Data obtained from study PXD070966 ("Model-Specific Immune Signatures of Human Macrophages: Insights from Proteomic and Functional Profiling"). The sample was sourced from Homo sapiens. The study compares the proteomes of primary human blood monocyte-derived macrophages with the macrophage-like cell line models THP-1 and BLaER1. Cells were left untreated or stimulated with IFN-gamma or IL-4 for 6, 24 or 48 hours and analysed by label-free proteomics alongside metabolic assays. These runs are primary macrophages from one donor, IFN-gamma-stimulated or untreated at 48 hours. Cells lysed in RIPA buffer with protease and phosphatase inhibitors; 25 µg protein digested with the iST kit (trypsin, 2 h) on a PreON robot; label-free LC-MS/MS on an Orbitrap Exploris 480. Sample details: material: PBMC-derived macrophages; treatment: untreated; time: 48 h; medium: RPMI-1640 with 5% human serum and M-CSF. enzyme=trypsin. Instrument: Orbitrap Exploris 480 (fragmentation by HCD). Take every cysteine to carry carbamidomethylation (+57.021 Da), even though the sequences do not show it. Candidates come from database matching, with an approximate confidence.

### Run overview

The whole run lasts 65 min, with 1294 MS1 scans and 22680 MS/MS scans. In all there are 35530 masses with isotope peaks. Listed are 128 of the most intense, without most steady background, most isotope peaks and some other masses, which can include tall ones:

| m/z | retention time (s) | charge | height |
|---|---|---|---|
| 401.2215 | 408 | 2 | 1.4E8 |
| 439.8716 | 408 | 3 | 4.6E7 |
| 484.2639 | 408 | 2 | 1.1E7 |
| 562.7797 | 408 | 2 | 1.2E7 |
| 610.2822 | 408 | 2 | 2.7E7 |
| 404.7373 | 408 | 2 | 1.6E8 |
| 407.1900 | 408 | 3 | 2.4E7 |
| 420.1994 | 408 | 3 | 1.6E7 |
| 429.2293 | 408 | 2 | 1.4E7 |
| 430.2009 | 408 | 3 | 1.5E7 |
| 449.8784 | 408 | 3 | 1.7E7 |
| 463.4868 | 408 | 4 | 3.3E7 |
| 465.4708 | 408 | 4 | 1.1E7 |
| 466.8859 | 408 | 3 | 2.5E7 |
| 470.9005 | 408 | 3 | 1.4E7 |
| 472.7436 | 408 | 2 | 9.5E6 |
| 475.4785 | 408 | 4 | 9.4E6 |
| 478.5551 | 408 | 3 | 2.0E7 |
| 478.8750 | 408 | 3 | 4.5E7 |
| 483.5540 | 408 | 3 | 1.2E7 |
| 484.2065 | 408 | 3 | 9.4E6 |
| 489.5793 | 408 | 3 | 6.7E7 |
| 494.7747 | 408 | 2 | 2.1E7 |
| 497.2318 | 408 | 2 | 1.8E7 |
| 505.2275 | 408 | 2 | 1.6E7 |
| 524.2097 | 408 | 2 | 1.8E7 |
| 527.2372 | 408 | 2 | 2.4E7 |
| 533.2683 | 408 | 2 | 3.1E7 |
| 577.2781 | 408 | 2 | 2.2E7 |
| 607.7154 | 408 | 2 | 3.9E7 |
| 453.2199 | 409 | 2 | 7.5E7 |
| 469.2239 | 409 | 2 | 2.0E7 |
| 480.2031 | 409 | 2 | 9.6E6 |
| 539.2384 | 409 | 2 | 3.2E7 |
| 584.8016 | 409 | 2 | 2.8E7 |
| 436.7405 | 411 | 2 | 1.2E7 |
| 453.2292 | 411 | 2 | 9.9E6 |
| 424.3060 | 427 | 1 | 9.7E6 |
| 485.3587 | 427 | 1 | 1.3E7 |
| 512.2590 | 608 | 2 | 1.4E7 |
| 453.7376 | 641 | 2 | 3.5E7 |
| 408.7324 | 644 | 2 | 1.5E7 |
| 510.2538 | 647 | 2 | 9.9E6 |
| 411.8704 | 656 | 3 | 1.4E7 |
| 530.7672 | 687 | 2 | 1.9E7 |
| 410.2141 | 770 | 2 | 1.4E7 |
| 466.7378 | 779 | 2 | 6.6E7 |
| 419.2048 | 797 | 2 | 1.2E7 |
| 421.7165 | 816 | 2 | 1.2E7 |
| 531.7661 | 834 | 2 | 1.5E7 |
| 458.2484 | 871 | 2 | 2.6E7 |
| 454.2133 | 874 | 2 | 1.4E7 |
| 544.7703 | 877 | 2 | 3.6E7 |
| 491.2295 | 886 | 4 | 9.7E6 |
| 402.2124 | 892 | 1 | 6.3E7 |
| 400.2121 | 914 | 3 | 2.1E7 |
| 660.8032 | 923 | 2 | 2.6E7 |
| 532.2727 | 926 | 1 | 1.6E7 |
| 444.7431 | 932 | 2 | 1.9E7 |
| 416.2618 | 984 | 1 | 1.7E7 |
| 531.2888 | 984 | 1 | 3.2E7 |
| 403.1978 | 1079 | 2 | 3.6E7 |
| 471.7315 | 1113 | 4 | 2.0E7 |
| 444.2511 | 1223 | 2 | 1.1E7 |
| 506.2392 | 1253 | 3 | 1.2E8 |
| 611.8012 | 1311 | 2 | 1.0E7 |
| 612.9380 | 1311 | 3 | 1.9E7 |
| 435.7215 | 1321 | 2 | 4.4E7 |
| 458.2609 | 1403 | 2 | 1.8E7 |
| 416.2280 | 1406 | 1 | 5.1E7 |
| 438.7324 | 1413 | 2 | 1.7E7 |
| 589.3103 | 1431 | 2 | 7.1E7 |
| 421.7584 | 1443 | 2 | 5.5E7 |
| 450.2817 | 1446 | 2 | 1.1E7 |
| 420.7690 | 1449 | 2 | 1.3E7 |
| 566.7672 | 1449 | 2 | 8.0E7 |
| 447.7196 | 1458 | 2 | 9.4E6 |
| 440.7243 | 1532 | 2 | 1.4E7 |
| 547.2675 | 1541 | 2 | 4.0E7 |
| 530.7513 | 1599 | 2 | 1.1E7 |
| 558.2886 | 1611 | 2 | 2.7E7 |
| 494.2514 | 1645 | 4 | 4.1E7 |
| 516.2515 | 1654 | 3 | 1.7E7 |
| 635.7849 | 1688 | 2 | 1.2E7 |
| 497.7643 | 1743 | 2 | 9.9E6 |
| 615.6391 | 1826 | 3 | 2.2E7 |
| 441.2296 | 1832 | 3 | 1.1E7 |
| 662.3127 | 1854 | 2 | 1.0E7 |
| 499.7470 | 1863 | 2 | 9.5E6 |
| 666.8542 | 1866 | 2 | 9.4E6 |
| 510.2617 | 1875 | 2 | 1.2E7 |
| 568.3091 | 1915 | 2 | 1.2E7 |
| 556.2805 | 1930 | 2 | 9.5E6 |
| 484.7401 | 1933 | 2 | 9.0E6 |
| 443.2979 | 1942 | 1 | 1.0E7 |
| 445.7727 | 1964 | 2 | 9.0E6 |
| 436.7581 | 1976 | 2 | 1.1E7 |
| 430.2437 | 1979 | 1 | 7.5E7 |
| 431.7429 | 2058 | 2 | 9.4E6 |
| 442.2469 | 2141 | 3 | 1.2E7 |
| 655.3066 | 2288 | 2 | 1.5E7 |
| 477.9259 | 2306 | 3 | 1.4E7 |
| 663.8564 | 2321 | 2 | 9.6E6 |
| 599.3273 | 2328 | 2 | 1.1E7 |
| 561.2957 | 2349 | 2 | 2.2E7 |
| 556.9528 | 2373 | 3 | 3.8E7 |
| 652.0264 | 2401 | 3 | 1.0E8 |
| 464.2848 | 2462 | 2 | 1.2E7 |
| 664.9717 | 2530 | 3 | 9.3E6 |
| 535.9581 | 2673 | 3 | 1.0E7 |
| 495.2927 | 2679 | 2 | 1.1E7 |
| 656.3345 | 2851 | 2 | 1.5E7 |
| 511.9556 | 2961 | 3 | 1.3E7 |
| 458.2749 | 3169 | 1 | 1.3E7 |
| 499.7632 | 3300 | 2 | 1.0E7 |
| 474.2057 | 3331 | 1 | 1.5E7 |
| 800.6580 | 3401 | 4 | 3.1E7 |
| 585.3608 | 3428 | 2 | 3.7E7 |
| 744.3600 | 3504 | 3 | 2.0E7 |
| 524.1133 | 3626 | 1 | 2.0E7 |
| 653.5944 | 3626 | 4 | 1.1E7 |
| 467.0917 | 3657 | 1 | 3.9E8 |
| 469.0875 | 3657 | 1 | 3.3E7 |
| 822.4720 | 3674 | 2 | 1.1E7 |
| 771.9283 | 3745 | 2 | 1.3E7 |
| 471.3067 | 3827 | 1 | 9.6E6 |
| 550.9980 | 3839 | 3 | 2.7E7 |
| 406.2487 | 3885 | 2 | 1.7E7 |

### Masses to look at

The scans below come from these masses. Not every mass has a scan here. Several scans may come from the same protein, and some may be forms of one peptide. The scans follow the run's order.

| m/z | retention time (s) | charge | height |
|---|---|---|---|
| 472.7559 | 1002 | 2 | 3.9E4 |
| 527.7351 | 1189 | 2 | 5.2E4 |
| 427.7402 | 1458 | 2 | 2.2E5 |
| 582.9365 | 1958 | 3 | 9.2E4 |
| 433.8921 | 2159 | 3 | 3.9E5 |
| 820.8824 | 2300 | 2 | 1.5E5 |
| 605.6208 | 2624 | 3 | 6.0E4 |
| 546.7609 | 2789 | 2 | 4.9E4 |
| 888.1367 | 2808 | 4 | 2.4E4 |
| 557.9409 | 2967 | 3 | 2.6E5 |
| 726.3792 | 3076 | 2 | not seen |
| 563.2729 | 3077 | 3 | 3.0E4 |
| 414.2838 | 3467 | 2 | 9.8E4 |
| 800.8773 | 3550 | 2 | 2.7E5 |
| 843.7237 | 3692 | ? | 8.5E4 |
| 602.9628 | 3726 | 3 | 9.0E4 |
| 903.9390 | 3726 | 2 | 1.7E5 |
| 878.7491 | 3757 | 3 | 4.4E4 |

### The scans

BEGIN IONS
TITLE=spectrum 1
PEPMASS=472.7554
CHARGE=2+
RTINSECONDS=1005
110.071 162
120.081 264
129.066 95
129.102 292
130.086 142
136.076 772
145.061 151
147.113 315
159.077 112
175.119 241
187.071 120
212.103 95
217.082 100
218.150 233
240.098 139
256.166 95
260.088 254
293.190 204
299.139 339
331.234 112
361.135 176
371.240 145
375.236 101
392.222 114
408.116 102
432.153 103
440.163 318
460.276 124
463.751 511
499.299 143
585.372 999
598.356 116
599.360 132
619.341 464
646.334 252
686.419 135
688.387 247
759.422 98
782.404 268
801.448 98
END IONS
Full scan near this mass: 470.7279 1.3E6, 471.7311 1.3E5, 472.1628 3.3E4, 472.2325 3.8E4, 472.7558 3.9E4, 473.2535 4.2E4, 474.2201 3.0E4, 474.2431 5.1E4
Peak assignments: 147.113 [y1 +K], 218.150 [y2 +A], 331.234 [y3 +I], 460.276 [y4 +E], 688.387 [y6 +DL], 129.102 [y1-H2O], 130.086 [y1-NH3], 240.098 [b2-NH3], 463.751 [precursor-H2O^2+]
Sequence: QQDLEIAK, 0.99
Protein: GEM-interacting protein (GMIP, Q9P107)
Looks chimeric with: SGDTPITVR/2 at m/z 473.25, with 145.061 [b2], 175.119 [y1], 260.088 [b3], 361.135 [b4], 375.236 [y3], 585.372 [y5], 686.419 [y6], 801.448 [y7]

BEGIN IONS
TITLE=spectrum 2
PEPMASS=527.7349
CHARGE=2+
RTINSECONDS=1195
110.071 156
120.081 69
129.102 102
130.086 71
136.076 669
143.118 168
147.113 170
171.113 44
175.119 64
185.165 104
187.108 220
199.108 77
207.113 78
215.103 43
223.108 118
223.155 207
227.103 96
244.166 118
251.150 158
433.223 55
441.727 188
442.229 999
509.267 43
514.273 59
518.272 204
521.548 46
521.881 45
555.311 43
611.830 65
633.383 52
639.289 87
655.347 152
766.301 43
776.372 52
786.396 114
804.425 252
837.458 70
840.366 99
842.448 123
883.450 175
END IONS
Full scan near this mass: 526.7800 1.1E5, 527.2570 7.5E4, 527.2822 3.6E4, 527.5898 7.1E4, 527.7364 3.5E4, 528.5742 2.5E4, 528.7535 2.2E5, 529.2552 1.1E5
Peak assignments: 175.119 [y1 +R], 840.366 [y6], 215.103 [b2 +DV], 433.223 [y3-NH3], 776.372 [y6-CH4SO], 187.108 [a2], 120.081 [imm(F)]
Sequence: DVDQM(ox)FQR, 0.90
Protein: Guanylate-binding protein 2 (GBP2, P32456)

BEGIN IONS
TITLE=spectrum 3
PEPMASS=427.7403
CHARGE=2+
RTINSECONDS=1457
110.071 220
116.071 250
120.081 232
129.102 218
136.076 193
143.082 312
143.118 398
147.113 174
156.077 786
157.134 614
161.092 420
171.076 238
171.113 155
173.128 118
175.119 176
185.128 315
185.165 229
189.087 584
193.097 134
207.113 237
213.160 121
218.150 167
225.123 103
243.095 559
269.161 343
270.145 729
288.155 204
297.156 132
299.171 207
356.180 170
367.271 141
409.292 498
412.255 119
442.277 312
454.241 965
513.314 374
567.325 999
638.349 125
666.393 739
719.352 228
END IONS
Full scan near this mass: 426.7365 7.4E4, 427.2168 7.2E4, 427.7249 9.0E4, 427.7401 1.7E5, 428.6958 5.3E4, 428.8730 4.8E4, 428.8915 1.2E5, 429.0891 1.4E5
Peak assignments: 156.077 [y1 +H], 269.161 [y2 +I], 454.241 [y4 +QG], 567.325 [y5 +I], 666.393 [y6 +V], 189.087 [b2 +TS], 288.155 [b3 +V], 171.076 [b2-H2O], 270.145 [b3-H2O], 161.092 [a2], 143.118 [internal GI-CO], 171.113 [internal GI], 185.165 [internal VI-CO], 213.160 [internal VI], 299.171 [internal IQG], 412.255 [internal IQGI], 110.071 [imm(H)]
Sequence: TSVIQGIH, 0.98
Protein: Complex III assembly factor LYRM7 (LYRM7, Q5U5X0)

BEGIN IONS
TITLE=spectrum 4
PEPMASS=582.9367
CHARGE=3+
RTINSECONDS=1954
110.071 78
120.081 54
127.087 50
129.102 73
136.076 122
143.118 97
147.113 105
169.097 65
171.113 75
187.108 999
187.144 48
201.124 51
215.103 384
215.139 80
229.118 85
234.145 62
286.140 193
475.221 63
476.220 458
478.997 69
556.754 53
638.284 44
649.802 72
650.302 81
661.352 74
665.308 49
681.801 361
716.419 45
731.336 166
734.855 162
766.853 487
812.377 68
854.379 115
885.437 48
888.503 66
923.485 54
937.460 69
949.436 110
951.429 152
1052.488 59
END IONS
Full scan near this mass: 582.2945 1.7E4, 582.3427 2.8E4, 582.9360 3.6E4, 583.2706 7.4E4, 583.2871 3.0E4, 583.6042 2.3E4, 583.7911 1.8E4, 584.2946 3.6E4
Peak assignments: 147.113 [y1 +K], 665.308 [y5], 812.377 [y6 +F], 949.436 [y7 +H], 475.221 [y7^2+], 556.754 [y8^2+ +Y], 638.284 [y9^2+ +Y], 681.801 [y10^2+ +S], 731.336 [y11^2+ +V], 766.853 [y12^2+ +A], 215.103 [b2 +DV], 286.140 [b3 +A], 129.102 [y1-H2O], 201.124 [y2-NH3], 885.437 [y7-CH4SO], 649.802 [y10-CH4SO^2+], 734.855 [y12-CH4SO^2+], 187.108 [a2], 143.118 [internal VA-CO], 171.113 [internal VA], 110.071 [imm(H)], 120.081 [imm(F)], 136.076 [imm(Y)], 650.302 [y10-CH4SO^2+ iso1]
Sequence: DVAVSYYHFYHM(ox)AK, 0.99
Protein: Sulfotransferase 1A1 (SULT1A1, P50225) (or a close relative)

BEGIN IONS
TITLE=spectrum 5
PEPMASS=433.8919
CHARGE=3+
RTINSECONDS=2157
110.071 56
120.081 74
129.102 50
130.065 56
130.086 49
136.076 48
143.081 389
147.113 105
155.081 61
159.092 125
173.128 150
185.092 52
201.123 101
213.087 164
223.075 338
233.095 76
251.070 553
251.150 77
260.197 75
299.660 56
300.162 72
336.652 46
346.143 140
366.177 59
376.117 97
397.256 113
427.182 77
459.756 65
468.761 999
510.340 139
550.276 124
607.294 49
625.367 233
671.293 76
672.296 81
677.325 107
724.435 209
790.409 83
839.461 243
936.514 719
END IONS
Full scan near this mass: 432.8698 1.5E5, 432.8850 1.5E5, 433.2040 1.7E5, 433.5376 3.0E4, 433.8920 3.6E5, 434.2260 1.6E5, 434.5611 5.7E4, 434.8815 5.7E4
Peak assignments: 147.113 [y1 +K], 260.197 [y2 +L], 839.461 [y7], 550.276 [y9^2+ +EM], 201.123 [b2 +IS], 129.102 [y1-H2O], 130.086 [y1-NH3], 173.128 [a2], 110.071 [imm(H)]
Sequence: ISEMALEHELK, 0.90
Protein: Dedicator of cytokinesis protein 8 (DOCK8, Q8NF50)

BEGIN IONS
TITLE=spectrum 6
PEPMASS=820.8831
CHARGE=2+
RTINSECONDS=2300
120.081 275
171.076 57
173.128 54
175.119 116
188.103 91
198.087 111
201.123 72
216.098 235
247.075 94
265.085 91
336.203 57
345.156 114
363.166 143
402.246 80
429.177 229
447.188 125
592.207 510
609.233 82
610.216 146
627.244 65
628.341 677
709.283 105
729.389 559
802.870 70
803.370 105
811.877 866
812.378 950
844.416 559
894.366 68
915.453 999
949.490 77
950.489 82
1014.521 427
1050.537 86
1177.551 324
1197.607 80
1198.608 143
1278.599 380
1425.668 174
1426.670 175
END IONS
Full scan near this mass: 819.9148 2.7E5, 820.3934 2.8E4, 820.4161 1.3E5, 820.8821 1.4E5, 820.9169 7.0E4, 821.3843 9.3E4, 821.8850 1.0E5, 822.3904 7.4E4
Peak assignments: 175.119 [y1 +R], 402.246 [y3 +NL], 628.341 [y5 +PE], 729.389 [y6 +T], 844.416 [y7 +D], 915.453 [y8 +A], 1014.521 [y9 +V], 1177.551 [y10 +M(diox)], 1278.599 [y11 +T], 1425.668 [y12 +F], 216.098 [b2 +QS], 363.166 [b3 +F], 627.244 [b5 +TM(diox)], 198.087 [b2-H2O], 345.156 [b3-H2O], 447.188 [b4-NH3], 609.233 [b5-H2O], 610.216 [b5-NH3], 709.283 [b6-NH3], 894.366 [b8-H2O], 188.103 [a2], 811.877 [precursor-H2O^2+], 247.075 [internal TM(diox)-H2O], 265.085 [internal TM(diox)], 120.081 [imm(F)], 812.378 [precursor-H2O^2+ iso1], 1426.670 [y12 iso1]
Sequence: QSFTM(diox)VADTPENLR, 0.90
Protein: LIM and SH3 domain protein 1 (LASP1, Q14847)

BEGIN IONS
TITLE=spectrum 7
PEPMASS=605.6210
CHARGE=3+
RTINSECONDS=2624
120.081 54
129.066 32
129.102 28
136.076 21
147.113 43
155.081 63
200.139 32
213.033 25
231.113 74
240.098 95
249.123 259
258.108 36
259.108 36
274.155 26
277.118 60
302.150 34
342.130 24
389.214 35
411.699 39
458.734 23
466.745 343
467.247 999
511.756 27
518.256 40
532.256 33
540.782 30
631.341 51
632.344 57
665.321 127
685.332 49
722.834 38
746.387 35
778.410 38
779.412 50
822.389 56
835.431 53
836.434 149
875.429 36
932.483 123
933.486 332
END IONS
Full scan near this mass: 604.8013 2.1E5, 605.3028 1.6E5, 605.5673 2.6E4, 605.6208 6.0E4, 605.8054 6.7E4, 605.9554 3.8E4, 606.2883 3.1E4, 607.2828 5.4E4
Peak assignments: 147.113 [y1 +K], 532.256 [y4 +TM(ox)H], 746.387 [y6 +TI], 875.429 [y7 +E], 665.321 [y11^2+], 722.834 [y12^2+ +D], 258.108 [b2 +EQ], 129.102 [y1-H2O], 240.098 [b2-H2O]
Sequence: EQLDPDELETITM(ox)HK, 0.90
Protein: UDP-glucose:glycoprotein glucosyltransferase 1 (UGGT1, Q9NYU2)
Looks chimeric with: EFPGFLENQK/2 at m/z 604.80, with 277.118 [b2], 389.214 [y3], 518.256 [y4], 631.341 [y5], 778.410 [y6], 835.431 [y7], 932.483 [y8]

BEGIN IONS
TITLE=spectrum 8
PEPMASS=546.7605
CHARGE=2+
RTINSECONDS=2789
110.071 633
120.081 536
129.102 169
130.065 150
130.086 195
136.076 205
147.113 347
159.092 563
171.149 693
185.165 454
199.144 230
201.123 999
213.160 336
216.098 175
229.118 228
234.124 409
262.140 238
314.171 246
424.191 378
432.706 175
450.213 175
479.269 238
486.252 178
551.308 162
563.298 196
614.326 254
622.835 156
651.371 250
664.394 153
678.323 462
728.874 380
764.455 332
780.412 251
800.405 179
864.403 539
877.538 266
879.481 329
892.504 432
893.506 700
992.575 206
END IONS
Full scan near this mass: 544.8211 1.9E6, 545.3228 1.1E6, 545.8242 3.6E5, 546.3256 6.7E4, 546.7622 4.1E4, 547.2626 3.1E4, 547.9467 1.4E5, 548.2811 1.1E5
Peak assignments: 450.213 [y3 +QM(ox)R], 563.298 [y4 +I], 678.323 [y5 +D], 864.403 [y6 +W], 432.706 [y6^2+], 229.118 [b2 +DI], 614.326 [y5-CH4SO], 800.405 [y6-CH4SO], 424.191 [y6-NH3^2+], 201.123 [a2], 159.092 [imm(W)]
Sequence: DIWDIQM(ox)R, 0.99
Protein: Guanylate-binding protein 2 (GBP2, P32456)

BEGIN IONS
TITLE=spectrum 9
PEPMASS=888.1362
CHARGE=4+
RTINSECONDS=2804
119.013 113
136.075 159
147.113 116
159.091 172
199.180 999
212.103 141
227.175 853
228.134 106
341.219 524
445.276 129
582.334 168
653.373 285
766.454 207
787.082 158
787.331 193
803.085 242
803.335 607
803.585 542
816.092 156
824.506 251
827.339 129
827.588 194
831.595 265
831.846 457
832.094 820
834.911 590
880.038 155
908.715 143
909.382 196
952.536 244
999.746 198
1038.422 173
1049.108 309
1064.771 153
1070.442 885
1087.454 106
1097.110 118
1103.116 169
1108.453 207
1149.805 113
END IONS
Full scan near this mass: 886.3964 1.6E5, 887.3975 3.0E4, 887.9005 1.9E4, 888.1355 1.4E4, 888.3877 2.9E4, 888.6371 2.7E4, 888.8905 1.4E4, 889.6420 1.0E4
Peak assignments: 147.113 [y1 +K], 445.276 [y4 +QAV], 582.334 [y5 +H], 653.373 [y6 +A], 766.454 [y7 +I], 952.536 [y8 +W], 908.715 [y25^3+], 999.746 [y28^3+ +GSE], 1070.442 [y30^3+ +PD], 803.085 [y30^4+], 1108.453 [y31^3+ +N], 831.595 [y31^4+], 227.175 [b2 +LI], 341.219 [b3 +N], 199.180 [a2], 212.103 [internal NP], 228.134 [internal IN], 136.075 [imm(Y)], 159.091 [imm(W)], 803.335 [y30^4+ iso1], 803.585 [y30^4+ iso2], 831.846 [y31^4+ iso1], 832.094 [y31^4+ iso2]
Sequence: LINPDGSESGCGGWGHM(ox)M(ox)GDEGSAYWIAHQAVK, 0.90
Protein: N-acetyl-D-glucosamine kinase (NAGK, Q9UJ70)

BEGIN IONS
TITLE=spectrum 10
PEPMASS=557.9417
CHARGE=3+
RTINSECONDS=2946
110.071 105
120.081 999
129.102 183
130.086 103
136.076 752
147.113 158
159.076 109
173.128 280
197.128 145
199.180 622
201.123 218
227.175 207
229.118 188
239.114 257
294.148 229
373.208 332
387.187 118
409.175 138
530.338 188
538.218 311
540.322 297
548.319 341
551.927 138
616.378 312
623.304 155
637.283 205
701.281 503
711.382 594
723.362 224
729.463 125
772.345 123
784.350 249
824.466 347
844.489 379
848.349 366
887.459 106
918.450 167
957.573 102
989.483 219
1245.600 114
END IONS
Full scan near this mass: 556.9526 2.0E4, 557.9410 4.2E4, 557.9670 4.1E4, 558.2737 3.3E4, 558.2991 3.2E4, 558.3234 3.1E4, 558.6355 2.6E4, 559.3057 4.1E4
Peak assignments: 147.113 [y1 +K], 294.148 [y2 +M(ox)], 409.175 [y3 +D], 538.218 [y4 +E], 701.281 [y5 +Y], 848.349 [y6 +F], 239.114 [b2 +TH], 548.319 [b5 +PVL], 711.382 [b6 +Y], 824.466 [b7 +L], 129.102 [y1-H2O], 130.086 [y1-NH3], 637.283 [y5-CH4SO], 784.350 [y6-CH4SO], 197.128 [internal PV], 110.071 [imm(H)], 120.081 [imm(F)], 136.076 [imm(Y)]
Sequence: THPVLYLFYEDM(ox)K, 0.99
Protein: Sulfotransferase 1A1 (SULT1A1, P50225) (or a close relative)
Looks chimeric with: LLSLGAQANFFHPEK/3 at m/z 557.97, with 227.175 [b2], 373.208 [y3], 918.450 [y7], 989.483 [y8], 1245.600 [y11]

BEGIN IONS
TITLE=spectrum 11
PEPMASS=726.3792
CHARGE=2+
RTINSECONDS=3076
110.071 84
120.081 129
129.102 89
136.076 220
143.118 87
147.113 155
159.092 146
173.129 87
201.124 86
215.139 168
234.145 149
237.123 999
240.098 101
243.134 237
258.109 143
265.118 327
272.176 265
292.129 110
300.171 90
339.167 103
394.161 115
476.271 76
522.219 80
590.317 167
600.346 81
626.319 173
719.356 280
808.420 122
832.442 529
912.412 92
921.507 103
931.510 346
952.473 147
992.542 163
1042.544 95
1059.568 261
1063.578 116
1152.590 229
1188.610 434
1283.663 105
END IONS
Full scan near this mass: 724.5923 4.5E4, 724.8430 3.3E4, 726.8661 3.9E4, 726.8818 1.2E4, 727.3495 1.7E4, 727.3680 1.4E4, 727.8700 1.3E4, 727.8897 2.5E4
Peak assignments: 147.113 [y1 +K], 234.145 [y2 +S], 952.473 [y9], 1152.590 [y11 +SI], 300.171 [b2 +WL], 129.102 [y1-H2O], 272.176 [a2], 136.076 [imm(Y)], 159.092 [imm(W)]
Sequence: WLSINGEAIYASK, 0.70 / anything else, 0.30
Protein: Tissue alpha-L-fucosidase (FUCA1, P04066), if the peptide is right

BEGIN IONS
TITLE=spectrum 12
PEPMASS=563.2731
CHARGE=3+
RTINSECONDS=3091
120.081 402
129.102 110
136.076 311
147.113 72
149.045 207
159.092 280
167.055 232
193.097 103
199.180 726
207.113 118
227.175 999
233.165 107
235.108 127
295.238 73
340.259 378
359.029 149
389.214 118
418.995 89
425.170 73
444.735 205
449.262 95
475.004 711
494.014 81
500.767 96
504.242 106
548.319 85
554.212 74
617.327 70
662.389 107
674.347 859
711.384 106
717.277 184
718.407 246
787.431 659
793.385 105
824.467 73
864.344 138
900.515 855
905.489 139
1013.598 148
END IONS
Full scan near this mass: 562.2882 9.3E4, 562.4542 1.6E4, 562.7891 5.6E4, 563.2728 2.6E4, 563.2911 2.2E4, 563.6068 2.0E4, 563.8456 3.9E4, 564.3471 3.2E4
Relative to scan 10, the neutral mass is about 15.99 Da heavier. The peaks in common include scan 10's b5, b6, b7 and y1. Moved by the same mass: scan 10's y3 to 425.170, y4 to 554.212, y5 to 717.277, y6 to 864.344.
Peak assignments: 147.113 [y1 +K], 425.170 [y3 +DM(diox)], 554.212 [y4 +E], 717.277 [y5 +Y], 864.344 [y6 +F], 548.319 [b5], 711.384 [b6 +Y], 824.467 [b7 +L], 129.102 [y1-H2O], 120.081 [imm(F)], 136.076 [imm(Y)]
Sequence: THPVLYLFYEDM(diox)K, 0.75 / anything else, 0.25
Protein: Sulfotransferase 1A1 (SULT1A1, P50225) (or a close relative), if the peptide is right

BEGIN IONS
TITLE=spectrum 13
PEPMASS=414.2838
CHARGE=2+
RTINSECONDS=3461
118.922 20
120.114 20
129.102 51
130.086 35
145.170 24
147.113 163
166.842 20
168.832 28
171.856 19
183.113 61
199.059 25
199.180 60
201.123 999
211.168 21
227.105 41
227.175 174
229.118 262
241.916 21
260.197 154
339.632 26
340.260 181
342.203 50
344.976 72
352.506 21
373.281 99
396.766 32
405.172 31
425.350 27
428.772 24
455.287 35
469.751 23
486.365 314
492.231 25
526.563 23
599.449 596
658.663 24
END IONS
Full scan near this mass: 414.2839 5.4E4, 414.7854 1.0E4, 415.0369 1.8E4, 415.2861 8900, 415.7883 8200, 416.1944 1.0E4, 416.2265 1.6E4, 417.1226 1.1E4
Peak assignments: 147.113 [y1 +K], 260.197 [y2 +I], 373.281 [y3 +L], 486.365 [y4 +L], 599.449 [y5 +I], 229.118 [b2 +DL], 342.203 [b3 +I], 455.287 [b4 +L], 129.102 [y1-H2O], 130.086 [y1-NH3], 201.123 [a2], 199.180 [internal LI-CO], 227.175 [internal LI], 340.260 [internal LIL]
Sequence: DLILLIK, 0.95
Protein: 2'-5'-oligoadenylate synthase 2 (OAS2, P29728) (or a close relative)

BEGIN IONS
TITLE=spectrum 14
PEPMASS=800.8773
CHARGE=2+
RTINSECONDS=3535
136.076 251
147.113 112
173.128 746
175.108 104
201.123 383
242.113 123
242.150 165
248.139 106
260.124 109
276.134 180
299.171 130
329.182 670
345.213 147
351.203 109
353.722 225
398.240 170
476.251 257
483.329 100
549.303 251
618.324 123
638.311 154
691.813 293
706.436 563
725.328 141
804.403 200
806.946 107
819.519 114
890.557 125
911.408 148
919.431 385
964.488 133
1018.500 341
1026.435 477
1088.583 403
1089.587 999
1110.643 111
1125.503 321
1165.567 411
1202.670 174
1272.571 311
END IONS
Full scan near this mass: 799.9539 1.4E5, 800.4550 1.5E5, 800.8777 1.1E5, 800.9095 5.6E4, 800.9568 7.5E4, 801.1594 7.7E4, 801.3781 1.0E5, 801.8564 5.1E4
Peak assignments: no assignments
Sequence: no reliable match

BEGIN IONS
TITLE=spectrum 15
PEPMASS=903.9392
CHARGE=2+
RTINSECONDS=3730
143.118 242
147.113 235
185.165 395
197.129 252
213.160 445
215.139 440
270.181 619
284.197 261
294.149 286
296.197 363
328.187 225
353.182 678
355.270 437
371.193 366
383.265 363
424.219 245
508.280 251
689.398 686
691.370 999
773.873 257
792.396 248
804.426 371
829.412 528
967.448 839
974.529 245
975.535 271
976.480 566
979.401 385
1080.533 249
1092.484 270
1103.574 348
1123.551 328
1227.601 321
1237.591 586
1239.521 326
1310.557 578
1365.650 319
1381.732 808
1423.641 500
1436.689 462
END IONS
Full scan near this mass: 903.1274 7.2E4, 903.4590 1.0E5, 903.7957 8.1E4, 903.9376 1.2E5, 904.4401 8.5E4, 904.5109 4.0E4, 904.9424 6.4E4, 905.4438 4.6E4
Peak assignments: 147.113 [y1 +K], 294.149 [y2 +M(ox)], 508.280 [y4 +TL], 829.412 [y7 +SSF], 976.480 [y8 +F], 1123.551 [y9 +F], 1237.591 [y10 +N], 1365.650 [y11 +Q], 1436.689 [y12 +A], 371.193 [b3 +EIQ], 773.873 [y13-H2O^2+], 353.182 [b3-H2O], 424.219 [b4-H2O], 215.139 [a2]
Sequence: EIQAQNFFSSFTLM(ox)K, 0.99
Protein: N-acetyl-D-glucosamine kinase (NAGK, Q9UJ70)
Looks chimeric with: VIDVFAM(ox)PQSGTGVSVEAVDPVFQAK/3 at m/z 903.13, with 213.160 [b2], 328.187 [b3], 689.398 [y6], 792.396 [b7], 804.426 [y7], 974.529 [y9], 1103.574 [y10]

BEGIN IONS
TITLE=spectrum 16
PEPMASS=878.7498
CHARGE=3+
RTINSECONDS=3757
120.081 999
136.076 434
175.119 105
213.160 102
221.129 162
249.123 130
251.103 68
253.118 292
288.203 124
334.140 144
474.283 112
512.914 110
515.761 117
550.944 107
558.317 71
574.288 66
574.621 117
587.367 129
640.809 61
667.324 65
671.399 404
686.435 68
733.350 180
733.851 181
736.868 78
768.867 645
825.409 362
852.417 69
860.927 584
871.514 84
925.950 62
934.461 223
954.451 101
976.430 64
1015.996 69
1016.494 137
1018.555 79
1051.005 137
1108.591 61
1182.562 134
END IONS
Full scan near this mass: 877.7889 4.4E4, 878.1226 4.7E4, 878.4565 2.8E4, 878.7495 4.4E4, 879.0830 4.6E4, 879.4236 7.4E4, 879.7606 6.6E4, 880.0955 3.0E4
Peak assignments: 253.118 [y2 +FS], 558.317 [b5], 671.399 [b6 +L], 515.761 [b9^2+ +PM(ox)D], 640.809 [b11^2+ +YS], 733.350 [b13^2+ +AN], 768.867 [b14^2+ +A], 825.409 [b15^2+ +I], 860.927 [b16^2+ +A], 934.461 [b17^2+ +F], 1015.996 [b18^2+ +Y], 667.324 [b12-H2O^2+], 852.417 [b16-NH3^2+], 925.950 [b17-NH3^2+], 1051.005 [b19-NH3^2+], 1182.562 [b21-H2O^2+], 221.129 [internal TF-CO], 249.123 [internal TF], 251.103 [internal YS], 120.081 [imm(F)], 136.076 [imm(Y)], 733.851 [b13^2+ iso1], 1016.494 [b18^2+ iso1]
Sequence: HIGHLLPM(ox)DYSANAIAFYSYTFS, 0.99
Protein: N-acetyl-D-glucosamine kinase (NAGK, Q9UJ70)
Looks chimeric with: STHALSEVEVESDSFM(ox)NAVLWLR/3 at m/z 879.43, with 175.119 [y1], 288.203 [y2], 474.283 [y3], 587.367 [y4], 686.435 [y5], 871.514 [y7], 954.451 [b9], 1018.555 [y8]

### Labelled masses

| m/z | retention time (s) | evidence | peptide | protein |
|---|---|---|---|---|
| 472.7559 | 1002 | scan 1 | QQDLEIAK | GMIP |
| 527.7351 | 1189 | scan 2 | DVDQM(ox)FQR | GBP2 |
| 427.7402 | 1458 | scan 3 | TSVIQGIH | LYRM7 |
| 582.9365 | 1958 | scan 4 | DVAVSYYHFYHM(ox)AK | SULT1A1 (or a close relative) |
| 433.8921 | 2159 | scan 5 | ISEMALEHELK | DOCK8 |
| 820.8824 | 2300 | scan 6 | QSFTM(diox)VADTPENLR | LASP1 |
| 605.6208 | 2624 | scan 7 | EQLDPDELETITM(ox)HK | UGGT1 |
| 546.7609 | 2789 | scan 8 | DIWDIQM(ox)R | GBP2 |
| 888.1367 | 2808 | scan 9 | LINPDGSESGCGGWGHM(ox)M(ox)GDEGSAYWIAHQAVK | NAGK |
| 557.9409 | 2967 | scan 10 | THPVLYLFYEDM(ox)K | SULT1A1 (or a close relative) |
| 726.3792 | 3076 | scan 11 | WLSINGEAIYASK (uncertain) | FUCA1, if the peptide is right |
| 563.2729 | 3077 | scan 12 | THPVLYLFYEDM(diox)K (uncertain) | SULT1A1 (or a close relative), if the peptide is right |
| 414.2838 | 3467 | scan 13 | DLILLIK | OAS2 (or a close relative) |
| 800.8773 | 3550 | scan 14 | not assigned | - |
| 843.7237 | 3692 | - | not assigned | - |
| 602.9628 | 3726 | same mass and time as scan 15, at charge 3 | EIQAQNFFSSFTLM(ox)K | NAGK |
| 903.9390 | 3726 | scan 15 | EIQAQNFFSSFTLM(ox)K | NAGK |
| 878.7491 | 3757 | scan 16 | HIGHLLPM(ox)DYSANAIAFYSYTFS | NAGK |

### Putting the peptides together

- Scans 2 and 8: 2 peptides of Guanylate-binding protein 2 (GBP2, P32456). These scans cover residues 373-380 and 573-580 of its 591 residues.
- Scans 4 and 10: 2 peptides of Sulfotransferase 1A1 (SULT1A1, P50225). These scans cover residues 134-147 and 185-197 of its 295 residues. Each could also come from a close relative. Scan 12 may belong here too.
- Scans 9, 15 and 16: 3 peptides of N-acetyl-D-glucosamine kinase (NAGK, Q9UJ70). These scans cover residues 133-165, 292-306 and 322-344 of its 344 residues.